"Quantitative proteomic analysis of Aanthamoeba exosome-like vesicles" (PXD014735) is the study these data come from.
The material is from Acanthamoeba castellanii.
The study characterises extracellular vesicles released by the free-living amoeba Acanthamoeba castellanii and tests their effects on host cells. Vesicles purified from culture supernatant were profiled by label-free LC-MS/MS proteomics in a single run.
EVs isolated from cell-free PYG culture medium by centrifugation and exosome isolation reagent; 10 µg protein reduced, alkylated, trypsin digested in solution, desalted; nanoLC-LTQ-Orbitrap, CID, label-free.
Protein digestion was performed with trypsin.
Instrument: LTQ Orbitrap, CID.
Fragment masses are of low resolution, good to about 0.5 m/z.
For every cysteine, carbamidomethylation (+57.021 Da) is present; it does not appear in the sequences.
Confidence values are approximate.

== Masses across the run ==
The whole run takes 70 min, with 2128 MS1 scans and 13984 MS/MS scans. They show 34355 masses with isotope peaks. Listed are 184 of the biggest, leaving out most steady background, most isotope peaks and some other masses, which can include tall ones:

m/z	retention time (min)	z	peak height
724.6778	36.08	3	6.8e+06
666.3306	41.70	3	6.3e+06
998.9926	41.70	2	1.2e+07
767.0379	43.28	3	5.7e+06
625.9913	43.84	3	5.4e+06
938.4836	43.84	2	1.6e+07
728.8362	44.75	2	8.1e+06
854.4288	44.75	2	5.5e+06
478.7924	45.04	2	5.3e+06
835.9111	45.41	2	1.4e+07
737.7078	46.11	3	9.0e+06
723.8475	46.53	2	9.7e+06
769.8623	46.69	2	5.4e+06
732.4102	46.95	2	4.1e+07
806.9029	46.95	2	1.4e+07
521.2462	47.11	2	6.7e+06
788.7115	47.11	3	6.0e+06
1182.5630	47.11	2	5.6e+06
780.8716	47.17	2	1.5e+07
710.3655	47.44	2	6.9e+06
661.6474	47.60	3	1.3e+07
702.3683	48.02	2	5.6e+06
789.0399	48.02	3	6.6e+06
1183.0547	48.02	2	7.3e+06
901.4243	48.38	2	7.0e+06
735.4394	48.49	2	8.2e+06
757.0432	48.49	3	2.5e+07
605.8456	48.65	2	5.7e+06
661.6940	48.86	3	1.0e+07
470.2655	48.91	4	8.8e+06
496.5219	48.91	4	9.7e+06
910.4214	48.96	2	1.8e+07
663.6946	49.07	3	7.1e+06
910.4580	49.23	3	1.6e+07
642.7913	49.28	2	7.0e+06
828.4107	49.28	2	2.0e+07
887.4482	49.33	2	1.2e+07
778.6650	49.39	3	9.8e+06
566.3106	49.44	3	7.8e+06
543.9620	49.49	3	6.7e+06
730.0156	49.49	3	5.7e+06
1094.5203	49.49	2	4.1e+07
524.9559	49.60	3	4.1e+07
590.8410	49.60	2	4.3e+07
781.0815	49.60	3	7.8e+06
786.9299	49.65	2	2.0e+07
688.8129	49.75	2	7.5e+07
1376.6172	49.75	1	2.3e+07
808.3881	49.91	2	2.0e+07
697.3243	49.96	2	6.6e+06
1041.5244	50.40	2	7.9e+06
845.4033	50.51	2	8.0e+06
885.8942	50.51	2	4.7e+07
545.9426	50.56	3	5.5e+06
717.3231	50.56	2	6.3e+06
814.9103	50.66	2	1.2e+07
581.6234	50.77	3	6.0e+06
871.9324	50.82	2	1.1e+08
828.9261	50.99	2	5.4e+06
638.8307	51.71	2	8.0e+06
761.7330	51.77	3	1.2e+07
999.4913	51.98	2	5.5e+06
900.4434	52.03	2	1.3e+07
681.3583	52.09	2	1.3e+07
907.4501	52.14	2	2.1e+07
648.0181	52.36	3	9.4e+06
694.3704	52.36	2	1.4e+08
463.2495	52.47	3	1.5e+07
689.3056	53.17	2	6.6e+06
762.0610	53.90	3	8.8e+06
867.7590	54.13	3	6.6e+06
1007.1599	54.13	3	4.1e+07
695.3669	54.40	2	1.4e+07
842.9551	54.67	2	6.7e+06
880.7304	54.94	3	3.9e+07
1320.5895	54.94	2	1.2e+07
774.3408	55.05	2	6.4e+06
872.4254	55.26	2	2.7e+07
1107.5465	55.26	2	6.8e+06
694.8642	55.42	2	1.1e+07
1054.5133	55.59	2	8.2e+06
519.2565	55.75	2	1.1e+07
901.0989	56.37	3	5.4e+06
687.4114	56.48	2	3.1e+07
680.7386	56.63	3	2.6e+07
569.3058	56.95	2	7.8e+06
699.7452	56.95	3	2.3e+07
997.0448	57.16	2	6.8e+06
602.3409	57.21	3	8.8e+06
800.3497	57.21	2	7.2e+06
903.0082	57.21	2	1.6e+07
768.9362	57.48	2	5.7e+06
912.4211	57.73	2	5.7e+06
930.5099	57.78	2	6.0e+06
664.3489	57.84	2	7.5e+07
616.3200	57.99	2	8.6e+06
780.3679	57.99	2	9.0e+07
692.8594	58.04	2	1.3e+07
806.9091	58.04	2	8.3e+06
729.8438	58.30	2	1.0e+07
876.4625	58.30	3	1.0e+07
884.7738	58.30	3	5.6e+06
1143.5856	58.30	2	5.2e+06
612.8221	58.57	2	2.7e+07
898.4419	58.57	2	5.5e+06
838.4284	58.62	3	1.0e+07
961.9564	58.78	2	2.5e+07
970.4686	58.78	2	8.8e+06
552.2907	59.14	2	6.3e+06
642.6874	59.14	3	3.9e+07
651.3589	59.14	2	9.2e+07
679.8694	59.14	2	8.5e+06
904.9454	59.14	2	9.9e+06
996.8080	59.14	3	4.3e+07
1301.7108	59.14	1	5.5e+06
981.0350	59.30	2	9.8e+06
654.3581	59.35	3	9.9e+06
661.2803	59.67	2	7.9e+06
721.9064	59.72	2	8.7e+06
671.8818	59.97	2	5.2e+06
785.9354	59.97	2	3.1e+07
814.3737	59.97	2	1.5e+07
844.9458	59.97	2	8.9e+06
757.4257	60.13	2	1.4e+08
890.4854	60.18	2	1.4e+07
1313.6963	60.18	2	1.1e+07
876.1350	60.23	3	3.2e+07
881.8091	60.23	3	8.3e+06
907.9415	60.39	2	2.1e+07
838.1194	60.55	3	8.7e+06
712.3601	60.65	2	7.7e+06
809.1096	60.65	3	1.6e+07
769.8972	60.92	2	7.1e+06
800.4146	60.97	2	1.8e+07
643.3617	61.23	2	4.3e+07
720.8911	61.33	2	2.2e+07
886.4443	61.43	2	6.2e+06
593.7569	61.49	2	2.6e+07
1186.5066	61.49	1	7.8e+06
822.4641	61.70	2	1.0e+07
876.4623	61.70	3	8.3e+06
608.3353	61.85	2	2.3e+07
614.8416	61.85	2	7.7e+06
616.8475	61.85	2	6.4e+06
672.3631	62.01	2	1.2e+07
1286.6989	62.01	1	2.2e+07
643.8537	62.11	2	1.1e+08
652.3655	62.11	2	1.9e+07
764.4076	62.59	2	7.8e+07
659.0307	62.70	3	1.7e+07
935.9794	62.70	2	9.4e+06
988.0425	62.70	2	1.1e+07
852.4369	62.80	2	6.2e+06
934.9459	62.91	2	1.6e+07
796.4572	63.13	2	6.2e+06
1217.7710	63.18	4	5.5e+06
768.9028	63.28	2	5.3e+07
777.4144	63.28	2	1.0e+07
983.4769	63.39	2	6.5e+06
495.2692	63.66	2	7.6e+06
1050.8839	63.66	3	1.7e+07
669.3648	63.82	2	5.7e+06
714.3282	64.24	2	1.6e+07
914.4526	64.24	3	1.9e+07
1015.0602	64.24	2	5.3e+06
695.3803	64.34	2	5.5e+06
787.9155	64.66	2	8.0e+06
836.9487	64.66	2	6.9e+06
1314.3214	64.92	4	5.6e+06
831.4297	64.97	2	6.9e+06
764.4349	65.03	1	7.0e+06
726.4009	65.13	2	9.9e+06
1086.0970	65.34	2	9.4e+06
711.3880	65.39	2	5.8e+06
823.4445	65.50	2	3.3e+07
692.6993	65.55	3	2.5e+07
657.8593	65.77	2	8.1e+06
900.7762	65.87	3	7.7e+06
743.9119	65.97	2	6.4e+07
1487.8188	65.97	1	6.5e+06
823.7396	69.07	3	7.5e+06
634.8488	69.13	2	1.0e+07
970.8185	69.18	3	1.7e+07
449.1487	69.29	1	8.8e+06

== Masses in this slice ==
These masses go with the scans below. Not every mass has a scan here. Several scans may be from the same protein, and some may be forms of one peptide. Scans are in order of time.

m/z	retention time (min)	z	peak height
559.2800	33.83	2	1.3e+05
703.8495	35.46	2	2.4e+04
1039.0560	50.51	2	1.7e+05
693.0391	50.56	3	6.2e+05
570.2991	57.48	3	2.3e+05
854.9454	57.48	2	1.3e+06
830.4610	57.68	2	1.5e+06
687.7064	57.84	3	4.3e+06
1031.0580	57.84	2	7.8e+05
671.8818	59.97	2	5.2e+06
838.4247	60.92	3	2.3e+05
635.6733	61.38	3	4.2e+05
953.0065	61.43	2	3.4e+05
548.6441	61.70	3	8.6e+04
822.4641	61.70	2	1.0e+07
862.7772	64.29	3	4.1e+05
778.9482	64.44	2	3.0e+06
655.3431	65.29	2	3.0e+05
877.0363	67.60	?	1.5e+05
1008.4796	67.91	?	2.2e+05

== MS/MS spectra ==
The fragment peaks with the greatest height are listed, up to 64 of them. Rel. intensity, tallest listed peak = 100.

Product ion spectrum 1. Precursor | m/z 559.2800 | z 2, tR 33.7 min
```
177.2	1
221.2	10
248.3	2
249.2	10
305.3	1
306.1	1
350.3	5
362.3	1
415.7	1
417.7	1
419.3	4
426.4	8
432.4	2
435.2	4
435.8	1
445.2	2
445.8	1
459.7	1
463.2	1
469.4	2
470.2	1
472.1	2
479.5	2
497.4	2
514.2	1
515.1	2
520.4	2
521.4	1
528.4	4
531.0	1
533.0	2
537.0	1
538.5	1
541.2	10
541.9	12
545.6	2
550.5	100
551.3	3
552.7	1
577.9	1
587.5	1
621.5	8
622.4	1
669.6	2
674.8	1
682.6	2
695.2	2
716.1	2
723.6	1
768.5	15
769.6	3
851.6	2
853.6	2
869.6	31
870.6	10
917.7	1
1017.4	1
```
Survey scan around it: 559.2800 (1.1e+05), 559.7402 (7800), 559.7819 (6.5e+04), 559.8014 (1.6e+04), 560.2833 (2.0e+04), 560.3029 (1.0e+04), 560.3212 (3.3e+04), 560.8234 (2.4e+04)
Peak labels:
y4: 419.3
y5 +T: 520.4
y6 +T: 621.5
y7 +F: 768.5
y8 +T: 869.6
b2 +TF: 249.2
b3 +T: 350.3
y8-18^2: 426.4
a2: 221.2
a4: 469.4
p-18^2: 550.5
y6 iso1: 622.4
y7 iso1: 769.6
y8 iso1: 870.6
ID: TFTFTTGTNK (prob. 99%)

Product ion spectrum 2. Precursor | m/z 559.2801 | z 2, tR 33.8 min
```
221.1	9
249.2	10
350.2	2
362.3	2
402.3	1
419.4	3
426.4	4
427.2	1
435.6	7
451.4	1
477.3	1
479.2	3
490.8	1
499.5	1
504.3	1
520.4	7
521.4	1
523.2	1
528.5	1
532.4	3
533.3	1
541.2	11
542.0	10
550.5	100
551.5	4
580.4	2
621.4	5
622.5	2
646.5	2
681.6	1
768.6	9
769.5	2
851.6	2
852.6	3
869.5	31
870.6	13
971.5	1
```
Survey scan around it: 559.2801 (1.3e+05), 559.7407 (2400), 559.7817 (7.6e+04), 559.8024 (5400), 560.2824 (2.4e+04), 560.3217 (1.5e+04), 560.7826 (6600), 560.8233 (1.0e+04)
Same precursor as scan 1 and at about the same time. Shared peaks include scan 1's b2, b3, y4, y5, y6, y7 and y8.
Peak labels:
y4: 419.4
y5 +T: 520.4
y6 +T: 621.4
y7 +F: 768.6
y8 +T: 869.5
y8^2: 435.6
b2 +TF: 249.2
b3 +T: 350.2
b9: 971.5
y8-17: 852.6
y8-18^2: 426.4
b4-18: 479.2
a2: 221.1
p-18^2: 550.5
y5 iso1: 521.4
y6 iso1: 622.5
y7 iso1: 769.5
y8 iso1: 870.6
ID: TFTFTTGTNK (prob. 99%)

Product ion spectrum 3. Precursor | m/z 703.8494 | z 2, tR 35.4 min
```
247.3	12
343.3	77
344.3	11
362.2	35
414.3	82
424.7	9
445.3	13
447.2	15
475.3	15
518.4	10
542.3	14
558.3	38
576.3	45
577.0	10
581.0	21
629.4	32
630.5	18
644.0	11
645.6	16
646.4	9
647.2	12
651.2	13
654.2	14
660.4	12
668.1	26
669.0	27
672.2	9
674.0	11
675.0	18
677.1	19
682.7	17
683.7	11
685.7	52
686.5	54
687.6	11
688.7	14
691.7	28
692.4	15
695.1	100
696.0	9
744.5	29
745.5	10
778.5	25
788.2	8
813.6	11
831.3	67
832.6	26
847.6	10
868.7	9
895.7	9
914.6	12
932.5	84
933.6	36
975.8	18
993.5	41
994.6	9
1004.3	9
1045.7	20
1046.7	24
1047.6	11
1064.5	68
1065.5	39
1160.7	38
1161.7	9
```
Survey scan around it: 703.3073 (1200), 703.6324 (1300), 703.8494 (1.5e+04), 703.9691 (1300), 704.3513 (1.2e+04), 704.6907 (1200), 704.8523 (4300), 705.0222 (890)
Peak labels:
y3 +PAR: 343.3
y4 +A: 414.3
y5 +Q: 542.3
y6 +S: 629.4
y7 +D: 744.5
y8 +S: 831.3
y9 +T: 932.5
y10 +L: 1045.7
y11 +D: 1160.7
y11^2: 581.0
b2 +VF: 247.3
b3 +D: 362.2
b4 +L: 475.3
b5 +T: 576.3
b7 +SD: 778.5
b9 +SQ: 993.5
b10 +A: 1064.5
b5-18: 558.3
p-18^2: 695.1
y7 iso1: 745.5
y9 iso1: 933.6
b9 iso1: 994.6
b10 iso1: 1065.5
ID: VFDLTSDSQAPAR (prob. 99%)

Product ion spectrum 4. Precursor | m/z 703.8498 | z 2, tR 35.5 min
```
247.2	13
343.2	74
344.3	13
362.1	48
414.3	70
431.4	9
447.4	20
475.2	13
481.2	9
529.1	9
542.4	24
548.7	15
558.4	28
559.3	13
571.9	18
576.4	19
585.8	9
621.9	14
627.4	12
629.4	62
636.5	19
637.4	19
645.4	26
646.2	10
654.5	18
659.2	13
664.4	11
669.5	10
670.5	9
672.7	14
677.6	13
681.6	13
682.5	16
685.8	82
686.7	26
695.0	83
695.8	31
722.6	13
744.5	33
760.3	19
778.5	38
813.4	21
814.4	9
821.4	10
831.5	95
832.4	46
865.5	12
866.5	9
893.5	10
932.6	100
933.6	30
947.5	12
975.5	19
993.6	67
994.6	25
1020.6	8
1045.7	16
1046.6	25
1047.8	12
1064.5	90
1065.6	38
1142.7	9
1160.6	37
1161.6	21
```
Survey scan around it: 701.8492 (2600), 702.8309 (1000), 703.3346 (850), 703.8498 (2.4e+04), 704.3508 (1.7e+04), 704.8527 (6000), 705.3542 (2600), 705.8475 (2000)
Same precursor as scan 3 and at about the same time. Recurring here: scan 3's y4, y5, y6, y7, y8, y9, y10 and y11.
Peak labels:
y3 +PAR: 343.2
y4 +A: 414.3
y5 +Q: 542.4
y6 +S: 629.4
y7 +D: 744.5
y8 +S: 831.5
y9 +T: 932.6
y10 +L: 1045.7
y11 +D: 1160.6
y12^2 +F: 654.5
b2 +VF: 247.2
b3 +D: 362.1
b4 +L: 475.2
b5 +T: 576.4
b7 +SD: 778.5
b8 +S: 865.5
b9 +Q: 993.6
b10 +A: 1064.5
b5-18: 558.4
b6-18: 645.4
b7-18: 760.3
b9-18: 975.5
b10-18: 1046.6
a4: 447.4
p-18^2: 695.0
b5-18 iso1: 559.3
y8 iso1: 832.4
y9 iso1: 933.6
b9 iso1: 994.6
b10-18 iso1: 1047.8
b10 iso1: 1065.6
ID: VFDLTSDSQAPAR (prob. 99%)

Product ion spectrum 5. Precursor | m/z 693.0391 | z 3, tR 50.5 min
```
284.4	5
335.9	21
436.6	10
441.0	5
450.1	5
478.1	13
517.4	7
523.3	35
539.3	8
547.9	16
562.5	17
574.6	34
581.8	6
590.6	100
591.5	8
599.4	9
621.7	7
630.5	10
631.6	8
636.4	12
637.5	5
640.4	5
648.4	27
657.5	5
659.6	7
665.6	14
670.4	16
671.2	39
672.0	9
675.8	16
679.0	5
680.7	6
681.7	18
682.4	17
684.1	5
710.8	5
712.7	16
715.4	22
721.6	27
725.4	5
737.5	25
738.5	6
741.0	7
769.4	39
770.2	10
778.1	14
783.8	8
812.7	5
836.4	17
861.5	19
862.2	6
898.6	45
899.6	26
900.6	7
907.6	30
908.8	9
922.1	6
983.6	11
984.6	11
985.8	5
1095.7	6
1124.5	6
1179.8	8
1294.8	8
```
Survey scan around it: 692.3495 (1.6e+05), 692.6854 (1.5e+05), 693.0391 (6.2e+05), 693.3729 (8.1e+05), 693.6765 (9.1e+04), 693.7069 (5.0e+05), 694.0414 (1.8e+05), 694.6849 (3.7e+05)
Peak labels:
y5: 523.3
y6 +I: 636.4
y7 +T: 737.5
y8 +V: 836.4
y9 +M(ox): 983.6
y11^2 +PV: 590.6
y12 +D: 1294.8
b5: 599.4
b6 +A: 670.4
b6^2: 335.9
b8 +LD: 898.6
b10^2 +PV: 547.9
b11^2 +M(ox): 621.7
b12^2 +V: 671.2
b13^2 +T: 721.6
b14^2 +I: 778.1
b15-18^2: 812.7
b14-18^2 or b14-17^2: 769.4
y6 iso1: 637.5
y7 iso1: 738.5
b8 iso1: 899.6
ID: RVPVFALDPVM(ox)VTISSDSK (prob. 99%)

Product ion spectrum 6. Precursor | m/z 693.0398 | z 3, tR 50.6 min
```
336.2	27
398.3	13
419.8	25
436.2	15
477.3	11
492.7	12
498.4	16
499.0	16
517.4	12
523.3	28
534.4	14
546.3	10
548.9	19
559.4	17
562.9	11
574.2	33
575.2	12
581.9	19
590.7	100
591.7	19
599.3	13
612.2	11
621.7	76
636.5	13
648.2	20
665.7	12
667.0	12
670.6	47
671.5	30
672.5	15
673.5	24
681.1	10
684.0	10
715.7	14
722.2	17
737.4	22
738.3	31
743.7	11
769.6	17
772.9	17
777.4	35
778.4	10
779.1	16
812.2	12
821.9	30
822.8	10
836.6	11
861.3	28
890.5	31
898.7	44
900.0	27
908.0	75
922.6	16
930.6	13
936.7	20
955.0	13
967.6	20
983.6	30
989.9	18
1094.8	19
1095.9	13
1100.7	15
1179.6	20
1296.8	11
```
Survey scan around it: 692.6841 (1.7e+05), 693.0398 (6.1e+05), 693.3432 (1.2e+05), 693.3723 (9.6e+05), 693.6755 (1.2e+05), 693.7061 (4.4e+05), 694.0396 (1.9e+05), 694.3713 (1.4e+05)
Same precursor as scan 5 and at about the same time. Shared peaks include scan 5's b8, b11^2, y5, y6, y7, y8, y9 and y11^2.
Peak labels:
y4: 436.2
y5 +S: 523.3
y6 +I: 636.5
y7 +T: 737.4
y8 +V: 836.6
y9 +M(ox): 983.6
y11 +PV: 1179.6
y11^2: 590.7
y12^2 +D: 648.2
b8: 898.7
b9^2 +P: 498.4
b10 +V: 1094.8
b11^2 +M(ox): 621.7
b17^2: 922.6
b6 or b12^2: 670.6
b10 iso1: 1095.9
ID: RVPVFALDPVM(ox)VTISSDSK (prob. 99%)

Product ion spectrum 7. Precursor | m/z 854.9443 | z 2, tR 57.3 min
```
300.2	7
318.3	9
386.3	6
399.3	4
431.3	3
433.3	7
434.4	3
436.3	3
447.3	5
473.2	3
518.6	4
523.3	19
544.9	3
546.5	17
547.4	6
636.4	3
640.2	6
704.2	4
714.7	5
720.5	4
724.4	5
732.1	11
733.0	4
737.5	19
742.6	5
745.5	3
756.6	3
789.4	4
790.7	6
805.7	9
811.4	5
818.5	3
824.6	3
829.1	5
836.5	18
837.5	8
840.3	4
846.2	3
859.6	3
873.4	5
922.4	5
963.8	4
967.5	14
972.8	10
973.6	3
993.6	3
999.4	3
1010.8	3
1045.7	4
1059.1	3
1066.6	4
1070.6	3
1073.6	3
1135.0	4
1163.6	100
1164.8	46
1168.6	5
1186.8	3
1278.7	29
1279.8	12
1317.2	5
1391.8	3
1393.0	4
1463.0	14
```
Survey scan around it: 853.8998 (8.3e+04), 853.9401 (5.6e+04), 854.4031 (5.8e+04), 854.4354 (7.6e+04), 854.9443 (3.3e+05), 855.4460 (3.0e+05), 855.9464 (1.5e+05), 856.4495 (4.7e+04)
Against scan 5, this peptide measures about 368.22 Da lighter. The peaks in common include that scan's y5, y6, y7 and y8.
Peak labels:
y4: 436.3
y5 +S: 523.3
y6 +I: 636.4
y7 +T: 737.5
y8 +V: 836.5
y9 +M: 967.5
y10 +V: 1066.6
y11 +P: 1163.6
y12 +D: 1278.7
y13 +L: 1391.8
y14 +A: 1463.0
y14^2: 732.1
y15^2 +F: 805.7
b3 +VFA: 318.3
b4 +L: 431.3
b5 +D: 546.5
b7 +PV: 742.6
b8 +M: 873.4
b9 +V: 972.8
b10 +T: 1073.6
b11 +I: 1186.8
y7-17: 720.5
y8-18: 818.5
b3-18: 300.2
p-18^2: 846.2
b5 iso1: 547.4
y8 iso1: 837.5
y11 iso1: 1164.8
y12 iso1: 1279.8
ID: VFALDPVMVTISSDSK (prob. 99%)

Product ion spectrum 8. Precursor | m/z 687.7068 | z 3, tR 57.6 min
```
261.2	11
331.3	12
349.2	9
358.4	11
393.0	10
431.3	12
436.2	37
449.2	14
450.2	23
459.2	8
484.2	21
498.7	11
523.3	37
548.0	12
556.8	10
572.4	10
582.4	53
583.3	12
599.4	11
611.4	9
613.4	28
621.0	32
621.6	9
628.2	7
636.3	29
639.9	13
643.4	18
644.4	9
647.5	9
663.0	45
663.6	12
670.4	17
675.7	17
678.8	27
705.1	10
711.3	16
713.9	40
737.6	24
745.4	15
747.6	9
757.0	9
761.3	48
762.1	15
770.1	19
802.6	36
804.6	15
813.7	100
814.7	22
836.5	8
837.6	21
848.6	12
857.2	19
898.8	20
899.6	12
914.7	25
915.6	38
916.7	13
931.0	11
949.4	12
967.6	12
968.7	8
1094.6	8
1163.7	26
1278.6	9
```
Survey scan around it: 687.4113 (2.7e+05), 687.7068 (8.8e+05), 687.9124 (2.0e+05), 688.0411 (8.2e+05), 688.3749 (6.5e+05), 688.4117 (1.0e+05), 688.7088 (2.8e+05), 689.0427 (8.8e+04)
Compared with scan 5, this peptide measures about 16.00 Da lighter. The peaks in common include scan 5's b5, b6, b8, b10^2, y5, y6, y7 and y8. Shifted by that mass, divided by the ion's charge: scan 5's b11^2 to 613.4, b12^2 to 663.0, b14^2 to 770.1, y9 to 967.6, y11^2 to 582.4.
Peak labels:
y3 +DSK: 349.2
y4 +S: 436.2
y5 +S: 523.3
y6 +I: 636.3
y7 +T: 737.6
y8 +V: 836.5
y9 +M: 967.6
y9^2: 484.2
y11 +PV: 1163.7
y11^2: 582.4
y12 +D: 1278.6
y12^2: 639.9
b5: 599.4
b6 +A: 670.4
b8 +LD: 898.8
b8^2: 450.2
b9^2 +P: 498.7
b10 +V: 1094.6
b10^2: 548.0
b11^2 +M: 613.4
b12^2 +V: 663.0
b14^2 +TI: 770.1
b15^2 +S: 813.7
b16^2 +S: 857.2
b17^2 +D: 914.7
y3-18: 331.3
b15-18^2: 804.6
b8 iso1: 899.6
y9 iso1: 968.7
ID: RVPVFALDPVMVTISSDSK (prob. 99%)

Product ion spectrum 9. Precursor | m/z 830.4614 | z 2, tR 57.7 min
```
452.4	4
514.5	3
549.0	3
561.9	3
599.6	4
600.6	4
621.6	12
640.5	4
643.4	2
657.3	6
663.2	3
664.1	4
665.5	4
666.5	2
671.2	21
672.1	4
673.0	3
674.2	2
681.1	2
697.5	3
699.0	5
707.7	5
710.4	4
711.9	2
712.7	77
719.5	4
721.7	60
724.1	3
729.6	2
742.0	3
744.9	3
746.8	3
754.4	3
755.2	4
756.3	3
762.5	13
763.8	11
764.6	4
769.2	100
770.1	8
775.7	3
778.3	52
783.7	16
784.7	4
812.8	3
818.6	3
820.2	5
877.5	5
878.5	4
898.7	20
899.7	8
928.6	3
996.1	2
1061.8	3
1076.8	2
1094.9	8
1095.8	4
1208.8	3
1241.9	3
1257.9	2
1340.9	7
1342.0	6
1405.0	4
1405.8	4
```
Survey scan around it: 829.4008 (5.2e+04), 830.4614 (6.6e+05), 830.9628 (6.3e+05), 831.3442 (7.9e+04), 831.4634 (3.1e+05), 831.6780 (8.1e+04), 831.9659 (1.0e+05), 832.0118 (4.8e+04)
Relative to scan 5, the neutral mass is about 417.19 Da lighter. Recurring here: that scan's b5, b8, b11^2, b12^2, b13^2 and b14^2. Moved by the same mass: that scan's y12 to 877.5 (y8 here).
Peak labels:
y6: 665.5
y7 +P: 762.5
y8 +D: 877.5
y10 +AL: 1061.8
y11 +F: 1208.8
y13 +PV: 1405.0
b4: 452.4
b5 +F: 599.6
b7 +AL: 783.7
b8 +D: 898.7
b10 +PV: 1094.9
b11 +M(ox): 1241.9
b11^2: 621.6
b12 +V: 1340.9
b12^2: 671.2
b13^2 +T: 721.7
b14^2 +I: 778.3
b10-18: 1076.8
b13-18^2: 712.7
b14-18^2: 769.2
b7 iso1: 784.7
y8 iso1: 878.5
b8 iso1: 899.7
b10 iso1: 1095.8
b12 iso1: 1342.0
y13 iso1: 1405.8
ID: RVPVFALDPVM(ox)VTIS (prob. 99%)

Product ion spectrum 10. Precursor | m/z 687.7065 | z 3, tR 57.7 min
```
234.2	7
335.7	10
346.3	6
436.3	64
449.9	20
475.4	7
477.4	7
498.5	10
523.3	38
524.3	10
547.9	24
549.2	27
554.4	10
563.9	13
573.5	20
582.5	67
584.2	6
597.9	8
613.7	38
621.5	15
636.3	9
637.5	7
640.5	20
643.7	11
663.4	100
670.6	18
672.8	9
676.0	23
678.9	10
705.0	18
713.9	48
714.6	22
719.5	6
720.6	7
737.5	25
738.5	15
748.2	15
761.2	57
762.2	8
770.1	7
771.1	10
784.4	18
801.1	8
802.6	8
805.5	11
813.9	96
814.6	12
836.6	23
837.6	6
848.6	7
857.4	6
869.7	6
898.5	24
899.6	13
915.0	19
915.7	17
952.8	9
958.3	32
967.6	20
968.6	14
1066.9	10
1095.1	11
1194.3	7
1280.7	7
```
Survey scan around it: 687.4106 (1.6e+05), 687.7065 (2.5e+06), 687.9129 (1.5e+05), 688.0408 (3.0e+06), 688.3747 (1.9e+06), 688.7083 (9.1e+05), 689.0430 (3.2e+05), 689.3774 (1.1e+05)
Same precursor as scan 8 and at about the same time. Shared peaks include that scan's b17^2, y4, y5, y6, y7, y8, y9 and y11^2.
Peak labels:
y2 +SK: 234.2
y4 +SD: 436.3
y5 +S: 523.3
y6 +I: 636.3
y7 +T: 737.5
y8 +V: 836.6
y9 +M: 967.6
y11^2 +PV: 582.5
y15^2: 805.5
b6: 670.6
b8 +LD: 898.5
b8^2: 449.9
b9^2 +P: 498.5
b10^2 +V: 547.9
b11^2 +M: 613.7
b14^2 +VTI: 770.1
b15^2 +S: 813.9
b16^2 +S: 857.4
b17^2 +D: 915.0
b18^2 +S: 958.3
y7-18: 719.5
y9-18^2: 475.4
y11-18^2: 573.5
b14-18^2: 761.2
y5 iso1: 524.3
y7 iso1: 738.5
y8 iso1: 837.6
b8 iso1: 899.6
y9 iso1: 968.6
ID: RVPVFALDPVMVTISSDSK (prob. 99%)

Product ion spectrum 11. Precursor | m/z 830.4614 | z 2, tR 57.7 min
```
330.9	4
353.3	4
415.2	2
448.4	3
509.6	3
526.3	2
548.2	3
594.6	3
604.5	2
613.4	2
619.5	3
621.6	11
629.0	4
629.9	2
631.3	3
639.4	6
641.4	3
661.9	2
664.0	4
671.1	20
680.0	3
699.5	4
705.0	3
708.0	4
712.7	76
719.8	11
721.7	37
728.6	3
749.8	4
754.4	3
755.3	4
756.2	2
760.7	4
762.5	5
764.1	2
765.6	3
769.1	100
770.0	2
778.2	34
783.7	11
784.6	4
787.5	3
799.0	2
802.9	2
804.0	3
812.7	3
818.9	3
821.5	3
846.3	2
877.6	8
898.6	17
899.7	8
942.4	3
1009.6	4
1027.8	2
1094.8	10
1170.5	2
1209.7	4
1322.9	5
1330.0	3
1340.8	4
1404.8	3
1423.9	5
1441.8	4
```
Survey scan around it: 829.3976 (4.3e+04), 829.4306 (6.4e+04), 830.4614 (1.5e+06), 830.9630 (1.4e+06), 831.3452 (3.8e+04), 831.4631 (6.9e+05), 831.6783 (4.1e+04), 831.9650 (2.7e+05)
Same precursor as scan 9 and at about the same time. Recurring here: that scan's b10, b11^2, b12, b12^2, b13^2, b14^2, y7 and y8.
Peak labels:
y7: 762.5
y8 +D: 877.6
b3 +RVP: 353.3
b7: 783.7
b8 +D: 898.6
b10 +PV: 1094.8
b11^2 +M(ox): 621.6
b12 +V: 1340.8
b12^2: 671.1
b13 +T: 1441.8
b13^2: 721.7
b14^2 +I: 778.2
b7-18: 765.6
b12-18: 1322.9
b13-18: 1423.9
b13-18^2: 712.7
b14-18^2: 769.1
b7 iso1: 784.6
b8 iso1: 899.7
ID: RVPVFALDPVM(ox)VTIS (prob. 98%)

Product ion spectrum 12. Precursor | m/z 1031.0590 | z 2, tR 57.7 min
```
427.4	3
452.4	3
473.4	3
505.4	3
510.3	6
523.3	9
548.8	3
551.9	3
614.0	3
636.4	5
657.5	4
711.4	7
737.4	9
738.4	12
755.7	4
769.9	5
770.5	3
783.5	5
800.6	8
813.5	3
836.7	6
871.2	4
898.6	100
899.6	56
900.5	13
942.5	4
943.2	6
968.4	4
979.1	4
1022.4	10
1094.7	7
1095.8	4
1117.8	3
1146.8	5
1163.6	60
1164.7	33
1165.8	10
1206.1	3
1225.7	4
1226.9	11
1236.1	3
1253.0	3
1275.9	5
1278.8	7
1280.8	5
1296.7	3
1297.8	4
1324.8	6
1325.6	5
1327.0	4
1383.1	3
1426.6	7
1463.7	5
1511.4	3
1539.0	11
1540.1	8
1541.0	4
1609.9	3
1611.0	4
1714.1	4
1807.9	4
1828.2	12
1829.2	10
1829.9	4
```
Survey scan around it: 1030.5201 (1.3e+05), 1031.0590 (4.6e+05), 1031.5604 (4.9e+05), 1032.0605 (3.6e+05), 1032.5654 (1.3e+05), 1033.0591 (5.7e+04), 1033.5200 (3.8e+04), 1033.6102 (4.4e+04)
Same neutral mass as scan 8, in a different charge state and at about the same time. Shared peaks include scan 8's b8, b10, y5, y6, y7, y11 and y12.
Peak labels:
y5: 523.3
y6 +I: 636.4
y7 +T: 737.4
y11: 1163.6
y12 +D: 1278.8
y15 +FAL: 1609.9
b4: 452.4
b7 +FAL: 783.5
b8 +D: 898.6
b10 +PV: 1094.7
b11 +M: 1225.7
b12 +V: 1324.8
b14 +TI: 1539.0
b17 +SSD: 1828.2
p-18^2: 1022.4
b8 iso1: 899.6
b10 iso1: 1095.8
y11 iso1: 1164.7
b12 iso1: 1325.6
b14 iso1: 1540.1
b17 iso1: 1829.2
ID: RVPVFALDPVMVTISSDSK (prob. 99%)

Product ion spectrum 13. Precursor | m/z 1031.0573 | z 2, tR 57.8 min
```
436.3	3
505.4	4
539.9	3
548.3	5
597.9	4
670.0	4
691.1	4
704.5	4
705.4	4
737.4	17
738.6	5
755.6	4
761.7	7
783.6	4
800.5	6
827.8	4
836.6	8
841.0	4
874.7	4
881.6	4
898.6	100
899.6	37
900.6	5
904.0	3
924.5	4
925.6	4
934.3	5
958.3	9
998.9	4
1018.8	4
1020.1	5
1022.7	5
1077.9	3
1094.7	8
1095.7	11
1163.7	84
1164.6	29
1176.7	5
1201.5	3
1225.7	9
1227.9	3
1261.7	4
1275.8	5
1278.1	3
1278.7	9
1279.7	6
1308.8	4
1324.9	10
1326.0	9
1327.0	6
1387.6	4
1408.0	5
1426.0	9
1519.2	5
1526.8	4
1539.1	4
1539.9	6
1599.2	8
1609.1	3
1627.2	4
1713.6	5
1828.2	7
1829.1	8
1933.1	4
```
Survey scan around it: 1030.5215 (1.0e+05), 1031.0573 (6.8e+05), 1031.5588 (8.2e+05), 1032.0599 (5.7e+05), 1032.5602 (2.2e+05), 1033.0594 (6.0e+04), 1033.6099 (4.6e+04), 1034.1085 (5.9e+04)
The same neutral mass as scan 8, in a different charge state and at about the same time. Shared peaks include that scan's b8, b10, y4, y7, y8, y11 and y12.
Peak labels:
y4: 436.3
y7 +TIS: 737.4
y8 +V: 836.6
y11 +PVM: 1163.7
y12 +D: 1278.7
b7: 783.6
b8 +D: 898.6
b10 +PV: 1094.7
b11 +M: 1225.7
b12 +V: 1324.9
b13 +T: 1426.0
b14 +I: 1539.1
b17 +SSD: 1828.2
b18^2 +S: 958.3
y5-18: 505.4
y12-17: 1261.7
b8-17: 881.6
b13-18: 1408.0
b15-17: 1609.1
a7: 755.6
y7 iso1: 738.6
b8 iso1: 899.6
y11 iso1: 1164.6
y12 iso1: 1279.7
b12 iso1: 1326.0
b17 iso1: 1829.1
ID: RVPVFALDPVMVTISSDSK (prob. 99%)

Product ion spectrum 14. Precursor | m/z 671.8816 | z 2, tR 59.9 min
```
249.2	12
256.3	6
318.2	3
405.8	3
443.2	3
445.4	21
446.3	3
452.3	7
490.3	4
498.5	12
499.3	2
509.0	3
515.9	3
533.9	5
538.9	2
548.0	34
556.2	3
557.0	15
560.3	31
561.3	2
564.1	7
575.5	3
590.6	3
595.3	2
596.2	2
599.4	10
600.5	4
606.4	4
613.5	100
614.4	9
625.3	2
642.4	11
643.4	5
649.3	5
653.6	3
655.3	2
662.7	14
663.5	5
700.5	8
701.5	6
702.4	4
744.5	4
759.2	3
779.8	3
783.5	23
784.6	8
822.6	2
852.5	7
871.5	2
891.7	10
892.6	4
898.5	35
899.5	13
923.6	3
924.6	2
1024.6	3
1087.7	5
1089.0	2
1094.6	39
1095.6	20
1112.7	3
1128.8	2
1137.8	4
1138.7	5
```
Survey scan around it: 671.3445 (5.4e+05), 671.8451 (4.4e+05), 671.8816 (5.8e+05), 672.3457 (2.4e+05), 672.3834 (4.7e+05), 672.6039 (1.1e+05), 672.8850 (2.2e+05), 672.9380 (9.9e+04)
Relative to scan 10, this peptide measures about 718.35 Da lighter. Recurring here: scan 10's b8, b9^2, b10^2 and b11^2. Moved by the same mass: scan 10's y9 to 249.2 (y2 here).
Peak labels:
y2 +MV: 249.2
y4 +PV: 445.4
y5 +D: 560.3
y7 +AL: 744.5
y10 +PVF: 1087.7
b2 +RV: 256.3
b4 +PV: 452.3
b5 +F: 599.4
b7 +AL: 783.5
b8 +D: 898.5
b9^2 +P: 498.5
b10 +V: 1094.6
b10^2: 548.0
b11^2 +M: 613.5
y6-18: 655.3
a6: 642.4
p-18^2: 662.7
y4 iso1: 446.3
y5 iso1: 561.3
b5 iso1: 600.5
b7 iso1: 784.6
b8 iso1: 899.5
b10 iso1: 1095.6
ID: RVPVFALDPVMV (prob. 99%)

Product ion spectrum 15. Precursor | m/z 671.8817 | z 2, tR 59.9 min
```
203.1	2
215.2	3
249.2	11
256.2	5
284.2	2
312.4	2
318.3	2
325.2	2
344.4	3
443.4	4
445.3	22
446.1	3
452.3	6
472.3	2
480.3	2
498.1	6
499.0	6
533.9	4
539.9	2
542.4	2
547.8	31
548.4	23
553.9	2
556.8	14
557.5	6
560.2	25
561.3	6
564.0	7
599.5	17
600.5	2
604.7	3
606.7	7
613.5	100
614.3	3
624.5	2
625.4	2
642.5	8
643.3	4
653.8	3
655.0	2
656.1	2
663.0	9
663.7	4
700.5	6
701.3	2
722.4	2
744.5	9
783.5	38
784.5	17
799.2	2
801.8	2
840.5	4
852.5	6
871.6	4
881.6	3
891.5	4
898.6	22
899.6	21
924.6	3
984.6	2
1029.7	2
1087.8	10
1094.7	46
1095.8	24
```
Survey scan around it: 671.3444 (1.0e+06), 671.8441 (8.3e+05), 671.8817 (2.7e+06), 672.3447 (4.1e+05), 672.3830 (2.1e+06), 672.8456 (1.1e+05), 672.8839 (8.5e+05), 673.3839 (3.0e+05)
The same precursor as scan 14 and at about the same time. The peaks in common include scan 14's b10, b10^2, b11^2, y2, y4, y5, y7 and y10.
Peak labels:
y2 +MV: 249.2
y4 +PV: 445.3
y5 +D: 560.2
y7 +AL: 744.5
y8 +F: 891.5
y10 +PV: 1087.8
b2 +RV: 256.2
b4 +PV: 452.3
b5 +F: 599.5
b7 +AL: 783.5
b8 +D: 898.6
b10 +PV: 1094.7
b10^2: 547.8
b11^2 +M: 613.5
y5-18: 542.4
b8-17: 881.6
a3: 325.2
a6: 642.5
p-18^2: 663.0
y5 iso1: 561.3
b5 iso1: 600.5
b7 iso1: 784.5
b10 iso1: 1095.8
ID: RVPVFALDPVMV (prob. 99%)

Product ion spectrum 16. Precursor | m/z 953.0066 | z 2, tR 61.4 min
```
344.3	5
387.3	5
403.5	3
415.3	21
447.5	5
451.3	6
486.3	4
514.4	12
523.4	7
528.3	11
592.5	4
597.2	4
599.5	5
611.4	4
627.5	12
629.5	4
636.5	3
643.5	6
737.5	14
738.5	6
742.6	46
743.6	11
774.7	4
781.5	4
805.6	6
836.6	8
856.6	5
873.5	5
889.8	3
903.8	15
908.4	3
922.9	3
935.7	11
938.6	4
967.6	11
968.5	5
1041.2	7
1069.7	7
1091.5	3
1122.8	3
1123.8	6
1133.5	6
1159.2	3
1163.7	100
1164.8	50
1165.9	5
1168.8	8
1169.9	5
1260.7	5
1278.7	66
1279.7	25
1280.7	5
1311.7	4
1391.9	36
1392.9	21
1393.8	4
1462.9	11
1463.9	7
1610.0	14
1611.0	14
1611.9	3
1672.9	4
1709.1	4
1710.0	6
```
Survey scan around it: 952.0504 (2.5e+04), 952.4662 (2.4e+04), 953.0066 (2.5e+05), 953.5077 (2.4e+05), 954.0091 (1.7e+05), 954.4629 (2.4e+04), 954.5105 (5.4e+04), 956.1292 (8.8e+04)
Against scan 10, this peptide measures about 156.10 Da lighter. Shared peaks include that scan's y5, y6, y7, y8, y9 and y15^2. Moved by the same mass: that scan's b6 to 514.4 (b5 here), b8 to 742.6 (b7 here).
Peak labels:
y5: 523.4
y6 +I: 636.5
y7 +T: 737.5
y8 +V: 836.6
y9 +M: 967.6
y11 +PV: 1163.7
y12 +D: 1278.7
y13 +L: 1391.9
y14 +A: 1462.9
y15 +F: 1610.0
y15^2: 805.6
y16 +V: 1709.1
y17^2 +P: 903.8
b5: 514.4
b6 +L: 627.5
b7 +D: 742.6
b9 +PV: 938.6
b10 +M: 1069.7
b11 +V: 1168.8
y12-18: 1260.7
a4: 415.3
a6: 599.5
y7 iso1: 738.5
b7 iso1: 743.6
y9 iso1: 968.5
y11 iso1: 1164.8
b11 iso1: 1169.9
y12 iso1: 1279.7
y13 iso1: 1392.9
y14 iso1: 1463.9
y15 iso1: 1611.0
ID: VPVFALDPVMVTISSDSK (prob. 99%)

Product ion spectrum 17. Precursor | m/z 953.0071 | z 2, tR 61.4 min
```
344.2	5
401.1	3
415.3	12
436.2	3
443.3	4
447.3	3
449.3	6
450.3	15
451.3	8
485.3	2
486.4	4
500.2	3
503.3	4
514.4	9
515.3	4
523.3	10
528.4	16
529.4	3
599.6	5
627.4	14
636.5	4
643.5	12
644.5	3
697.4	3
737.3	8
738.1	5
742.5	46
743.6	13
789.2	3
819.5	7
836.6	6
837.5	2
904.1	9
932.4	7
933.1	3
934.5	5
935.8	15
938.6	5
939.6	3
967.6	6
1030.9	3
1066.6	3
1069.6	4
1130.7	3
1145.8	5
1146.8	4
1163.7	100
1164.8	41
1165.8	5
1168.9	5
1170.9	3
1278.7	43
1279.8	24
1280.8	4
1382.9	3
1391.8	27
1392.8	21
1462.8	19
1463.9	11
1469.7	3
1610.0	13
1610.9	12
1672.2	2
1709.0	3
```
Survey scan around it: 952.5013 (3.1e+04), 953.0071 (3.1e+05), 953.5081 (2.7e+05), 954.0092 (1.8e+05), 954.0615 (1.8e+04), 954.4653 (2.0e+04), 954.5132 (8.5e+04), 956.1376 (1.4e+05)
Same precursor as scan 16 and at about the same time. Recurring here: scan 16's y8, y9, y11, y12, y13, y14, y15 and y16.
Peak labels:
y4: 436.2
y5 +S: 523.3
y6 +I: 636.5
y7 +T: 737.3
y8 +V: 836.6
y9 +M: 967.6
y10 +V: 1066.6
y11 +P: 1163.7
y12 +D: 1278.7
y13 +L: 1391.8
y14 +A: 1462.8
y15 +F: 1610.0
y16 +V: 1709.0
b4: 443.3
b5 +A: 514.4
b6 +L: 627.4
b7 +D: 742.5
b9 +PV: 938.6
b10 +M: 1069.6
b13 +VTI: 1382.9
b14 +S: 1469.7
y8-17: 819.5
y11-18: 1145.8
a4: 415.3
a5: 486.4
b5 iso1: 515.3
b7 iso1: 743.6
y8 iso1: 837.5
b9 iso1: 939.6
y11-18 iso1: 1146.8
y11 iso1: 1164.8
y12 iso1: 1279.8
y13 iso1: 1392.8
y14 iso1: 1463.9
y15 iso1: 1610.9
ID: VPVFALDPVMVTISSDSK (prob. 99%)

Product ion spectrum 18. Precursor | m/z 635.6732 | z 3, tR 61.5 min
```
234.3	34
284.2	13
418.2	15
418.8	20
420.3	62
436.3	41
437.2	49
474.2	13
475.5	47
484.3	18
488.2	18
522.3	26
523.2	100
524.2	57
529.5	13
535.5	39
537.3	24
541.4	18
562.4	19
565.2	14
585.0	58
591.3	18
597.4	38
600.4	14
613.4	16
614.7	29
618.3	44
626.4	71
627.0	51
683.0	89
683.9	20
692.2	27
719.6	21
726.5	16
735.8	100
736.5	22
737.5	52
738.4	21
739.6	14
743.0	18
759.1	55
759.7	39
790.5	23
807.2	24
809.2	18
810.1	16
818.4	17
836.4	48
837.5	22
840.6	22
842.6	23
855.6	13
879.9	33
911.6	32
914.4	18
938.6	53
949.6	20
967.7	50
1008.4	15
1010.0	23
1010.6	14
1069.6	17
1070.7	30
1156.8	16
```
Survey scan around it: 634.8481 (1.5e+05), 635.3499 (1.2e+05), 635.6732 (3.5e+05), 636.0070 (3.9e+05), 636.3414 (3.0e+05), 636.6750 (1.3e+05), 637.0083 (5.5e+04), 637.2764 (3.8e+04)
Same neutral mass as scan 16, in a different charge state and at about the same time. Shared peaks include scan 16's b9, b10, y5, y7, y8 and y9.
Peak labels:
y2 +SK: 234.3
y4 +SD: 436.3
y5 +S: 523.2
y7 +TI: 737.5
y8 +V: 836.4
y8^2: 418.8
y9 +M: 967.7
y9^2: 484.3
b9: 938.6
b10 +M: 1069.6
b10^2: 535.5
b11^2 +V: 585.0
b13^2 +TI: 692.2
b14^2 +S: 735.8
b17^2 +SDS: 879.9
y4-18: 418.2
b12-18^2: 626.4
b13-18^2: 683.0
b14-18^2: 726.5
y7 iso1: 738.4
y8 iso1: 837.5
ID: VPVFALDPVMVTISSDSK (prob. 90%)

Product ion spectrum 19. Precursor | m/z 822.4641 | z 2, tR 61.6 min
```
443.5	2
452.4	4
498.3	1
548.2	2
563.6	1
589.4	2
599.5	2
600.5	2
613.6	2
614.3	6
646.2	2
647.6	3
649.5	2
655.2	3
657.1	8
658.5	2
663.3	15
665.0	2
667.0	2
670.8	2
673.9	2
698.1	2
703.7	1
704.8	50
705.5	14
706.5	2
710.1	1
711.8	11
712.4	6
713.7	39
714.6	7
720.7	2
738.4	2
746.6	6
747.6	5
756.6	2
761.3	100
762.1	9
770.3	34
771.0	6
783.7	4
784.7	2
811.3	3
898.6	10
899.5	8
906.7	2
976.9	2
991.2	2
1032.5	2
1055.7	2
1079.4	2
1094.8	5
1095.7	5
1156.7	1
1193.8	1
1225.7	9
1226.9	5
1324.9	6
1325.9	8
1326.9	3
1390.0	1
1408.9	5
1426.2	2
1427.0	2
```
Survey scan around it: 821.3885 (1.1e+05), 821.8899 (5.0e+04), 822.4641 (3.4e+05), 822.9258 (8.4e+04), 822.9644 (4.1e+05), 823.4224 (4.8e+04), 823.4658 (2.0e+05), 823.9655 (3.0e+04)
Compared with scan 9, this peptide measures about 15.99 Da lighter. The peaks in common include scan 9's b4, b5, b7, b8 and b10. Moved by the same mass, divided by the ion's charge: that scan's b11 to 1225.7, b12 to 1324.9, b12^2 to 663.3, b13^2 to 713.7, b14^2 to 770.3.
Peak labels:
y7: 746.6
b4: 452.4
b5 +F: 599.5
b7 +AL: 783.7
b8 +D: 898.6
b10 +PV: 1094.8
b11 +M: 1225.7
b12 +V: 1324.9
b12^2: 663.3
b13^2 +T: 713.7
b14^2 +I: 770.3
b13-17: 1408.9
b13-18^2: 704.8
b14-18^2: 761.3
b7 iso1: 784.7
b8 iso1: 899.5
b11 iso1: 1226.9
ID: RVPVFALDPVMVTIS (prob. 99%)

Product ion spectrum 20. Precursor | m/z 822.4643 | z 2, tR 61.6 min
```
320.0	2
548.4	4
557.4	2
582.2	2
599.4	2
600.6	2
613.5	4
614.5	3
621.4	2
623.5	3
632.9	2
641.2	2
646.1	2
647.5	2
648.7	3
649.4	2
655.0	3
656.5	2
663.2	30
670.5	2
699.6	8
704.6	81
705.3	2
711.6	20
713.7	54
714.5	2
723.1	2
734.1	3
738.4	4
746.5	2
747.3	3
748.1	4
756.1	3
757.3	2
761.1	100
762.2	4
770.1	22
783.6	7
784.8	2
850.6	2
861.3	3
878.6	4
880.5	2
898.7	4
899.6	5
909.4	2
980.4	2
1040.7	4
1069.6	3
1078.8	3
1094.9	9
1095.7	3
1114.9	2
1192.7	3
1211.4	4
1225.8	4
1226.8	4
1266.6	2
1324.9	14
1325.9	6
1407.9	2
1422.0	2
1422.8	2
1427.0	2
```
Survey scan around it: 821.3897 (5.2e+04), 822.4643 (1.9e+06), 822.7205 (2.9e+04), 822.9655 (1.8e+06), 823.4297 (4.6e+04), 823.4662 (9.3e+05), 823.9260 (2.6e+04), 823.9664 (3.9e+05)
Same precursor as scan 19 and at about the same time. Shared peaks include scan 19's b7, b8, b10, b11, b12, b12^2, b13^2 and b14^2.
Peak labels:
y6: 649.4
y11: 1192.7
b6: 670.5
b7 +L: 783.6
b8 +D: 898.7
b10 +PV: 1094.9
b11 +M: 1225.8
b12 +V: 1324.9
b12^2: 663.2
b13^2 +T: 713.7
b14^2 +I: 770.1
b13-18: 1407.9
b13-18^2: 704.6
b14-18^2: 761.1
b10 iso1: 1095.7
b12 iso1: 1325.9
ID: RVPVFALDPVMVTIS (prob. 99%)

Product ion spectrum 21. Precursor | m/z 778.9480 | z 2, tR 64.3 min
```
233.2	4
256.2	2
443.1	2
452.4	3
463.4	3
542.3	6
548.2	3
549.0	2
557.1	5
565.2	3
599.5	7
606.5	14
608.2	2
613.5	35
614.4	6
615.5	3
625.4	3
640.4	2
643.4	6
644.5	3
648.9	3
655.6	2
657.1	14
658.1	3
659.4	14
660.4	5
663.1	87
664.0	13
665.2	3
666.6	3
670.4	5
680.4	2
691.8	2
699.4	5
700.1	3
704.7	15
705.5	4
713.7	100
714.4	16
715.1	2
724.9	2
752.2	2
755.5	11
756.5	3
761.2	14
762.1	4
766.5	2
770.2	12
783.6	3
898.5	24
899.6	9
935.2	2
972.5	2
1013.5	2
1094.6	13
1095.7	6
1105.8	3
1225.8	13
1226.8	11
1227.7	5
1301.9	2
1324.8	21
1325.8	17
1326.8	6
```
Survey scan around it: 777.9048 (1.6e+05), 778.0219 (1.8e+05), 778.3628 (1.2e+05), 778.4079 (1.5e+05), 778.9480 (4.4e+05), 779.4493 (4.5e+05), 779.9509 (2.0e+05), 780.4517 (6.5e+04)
Relative to scan 19, the neutral mass is about 87.03 Da lighter. The peaks in common include scan 19's b5, b7, b8, b10, b11, b12, b12^2 and b13^2. Moved by the same mass: scan 19's y7 to 659.4 (y6 here).
Peak labels:
y2 +TI: 233.2
y4 +MV: 463.4
y6 +PV: 659.4
b2 +RV: 256.2
b4 +PV: 452.4
b5 +F: 599.5
b6 +A: 670.4
b7 +L: 783.6
b8 +D: 898.5
b10 +PV: 1094.6
b11 +M: 1225.8
b11^2: 613.5
b12 +V: 1324.8
b12^2: 663.1
b13^2 +T: 713.7
b7-17: 766.5
a7: 755.5
p-18^2: 770.2
y6 iso1: 660.4
b8 iso1: 899.6
b10 iso1: 1095.7
b11 iso1: 1226.8
b12 iso1: 1325.8
ID: RVPVFALDPVMVTI (prob. 99%)

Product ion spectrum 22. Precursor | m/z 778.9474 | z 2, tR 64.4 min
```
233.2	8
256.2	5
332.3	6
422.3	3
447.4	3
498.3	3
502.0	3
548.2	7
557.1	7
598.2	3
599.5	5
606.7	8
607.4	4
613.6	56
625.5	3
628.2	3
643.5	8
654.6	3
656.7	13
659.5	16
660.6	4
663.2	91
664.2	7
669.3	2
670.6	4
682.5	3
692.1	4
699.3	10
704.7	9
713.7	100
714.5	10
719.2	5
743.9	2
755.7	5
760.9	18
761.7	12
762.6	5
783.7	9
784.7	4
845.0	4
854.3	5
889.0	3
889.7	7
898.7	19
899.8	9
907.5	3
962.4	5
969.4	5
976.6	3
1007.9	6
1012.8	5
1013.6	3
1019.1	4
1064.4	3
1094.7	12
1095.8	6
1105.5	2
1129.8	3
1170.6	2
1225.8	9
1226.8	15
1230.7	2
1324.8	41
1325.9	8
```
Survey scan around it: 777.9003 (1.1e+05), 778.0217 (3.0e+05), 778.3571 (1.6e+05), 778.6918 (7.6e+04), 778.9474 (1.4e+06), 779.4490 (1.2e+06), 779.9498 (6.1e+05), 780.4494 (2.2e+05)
The same precursor as scan 21 and at about the same time. The peaks in common include scan 21's b10, b11, b11^2, b12, b12^2, b13^2, y2 and y6.
Peak labels:
y2 +TI: 233.2
y3 +V: 332.3
y6 +PVM: 659.5
b2 +RV: 256.2
b5 +PVF: 599.5
b6 +A: 670.6
b7 +L: 783.7
b8 +D: 898.7
b10 +PV: 1094.7
b11 +M: 1225.8
b11^2: 613.6
b12 +V: 1324.8
b12^2: 663.2
b13^2 +T: 713.7
b13-18^2: 704.7
y6 iso1: 660.6
b7 iso1: 784.7
b8 iso1: 899.8
b10 iso1: 1095.8
b12 iso1: 1325.9
ID: RVPVFALDPVMVTI (prob. 99%)

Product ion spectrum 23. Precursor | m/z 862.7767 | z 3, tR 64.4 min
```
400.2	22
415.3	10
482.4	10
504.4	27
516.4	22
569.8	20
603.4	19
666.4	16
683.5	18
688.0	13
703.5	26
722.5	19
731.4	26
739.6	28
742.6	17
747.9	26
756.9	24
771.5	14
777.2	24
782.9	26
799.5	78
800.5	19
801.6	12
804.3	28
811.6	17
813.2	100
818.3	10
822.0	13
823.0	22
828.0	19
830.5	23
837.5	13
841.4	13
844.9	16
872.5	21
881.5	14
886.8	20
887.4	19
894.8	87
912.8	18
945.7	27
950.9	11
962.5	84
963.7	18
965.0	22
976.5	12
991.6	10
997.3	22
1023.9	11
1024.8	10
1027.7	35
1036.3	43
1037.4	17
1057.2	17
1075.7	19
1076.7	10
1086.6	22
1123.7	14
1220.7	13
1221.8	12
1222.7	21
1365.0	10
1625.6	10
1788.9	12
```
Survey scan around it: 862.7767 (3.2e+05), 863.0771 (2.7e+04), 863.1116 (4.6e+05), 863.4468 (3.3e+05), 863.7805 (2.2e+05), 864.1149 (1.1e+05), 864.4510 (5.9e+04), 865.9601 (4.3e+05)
Peak labels:
y4: 415.3
y5 +T: 516.4
y8 +PSV: 799.5
y9 +Y: 962.5
y10 +L: 1075.7
y11 +F: 1222.7
y14^2 +VNQ: 782.9
b12^2: 756.9
b13^2 +L: 813.2
b14^2 +Y: 894.8
b17^2 +PSV: 1036.3
b18^2 +T: 1086.6
b21^2 +PNG: 1220.7
y8 iso1: 800.5
y9 iso1: 963.7
y10 iso1: 1076.7
ID: RYFAADWLVNQFLYPSVTPNGK (prob. 90%)

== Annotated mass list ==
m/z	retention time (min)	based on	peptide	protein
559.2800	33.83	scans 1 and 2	TFTFTTGTNK	Leucine-binding protein domain-containing protein (L8GCL7)
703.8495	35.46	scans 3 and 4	VFDLTSDSQAPAR	Leucine-binding protein domain-containing protein (L8GCL7)
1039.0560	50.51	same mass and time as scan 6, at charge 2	RVPVFALDPVM(ox)VTISSDSK	Leucine-binding protein domain-containing protein (L8GCL7)
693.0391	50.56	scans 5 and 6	RVPVFALDPVM(ox)VTISSDSK	Leucine-binding protein domain-containing protein (L8GCL7)
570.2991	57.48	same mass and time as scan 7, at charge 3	VFALDPVMVTISSDSK	Leucine-binding protein domain-containing protein (L8GCL7)
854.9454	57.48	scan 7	VFALDPVMVTISSDSK	Leucine-binding protein domain-containing protein (L8GCL7)
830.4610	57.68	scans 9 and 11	RVPVFALDPVM(ox)VTIS	Leucine-binding protein domain-containing protein (L8GCL7)
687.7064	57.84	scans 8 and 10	RVPVFALDPVMVTISSDSK	Leucine-binding protein domain-containing protein (L8GCL7)
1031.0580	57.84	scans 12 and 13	RVPVFALDPVMVTISSDSK	Leucine-binding protein domain-containing protein (L8GCL7)
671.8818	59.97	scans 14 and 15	RVPVFALDPVMV	Leucine-binding protein domain-containing protein (L8GCL7)
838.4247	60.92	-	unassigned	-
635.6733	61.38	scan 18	VPVFALDPVMVTISSDSK	Leucine-binding protein domain-containing protein (L8GCL7)
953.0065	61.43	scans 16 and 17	VPVFALDPVMVTISSDSK	Leucine-binding protein domain-containing protein (L8GCL7)
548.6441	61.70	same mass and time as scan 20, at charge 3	RVPVFALDPVMVTIS	Leucine-binding protein domain-containing protein (L8GCL7)
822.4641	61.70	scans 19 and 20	RVPVFALDPVMVTIS	Leucine-binding protein domain-containing protein (L8GCL7)
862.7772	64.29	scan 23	RYFAADWLVNQFLYPSVTPNGK	Leucine-binding protein domain-containing protein (L8GCL7)
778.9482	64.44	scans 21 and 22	RVPVFALDPVMVTI	Leucine-binding protein domain-containing protein (L8GCL7)
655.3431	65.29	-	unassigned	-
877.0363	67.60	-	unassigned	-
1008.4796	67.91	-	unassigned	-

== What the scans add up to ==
- Scans 1, 2, 3, 4, 5, 6, 7, 8, 9, 10, 11, 12, 13, 14, 15, 16, 17, 18, 19, 20, 21, 22 and 23: 9 peptides of Leucine-binding protein domain-containing protein (ACA1_109120, L8GCL7). These scans cover residues 154-176, 257-278 and 302-320 of its 601 residues.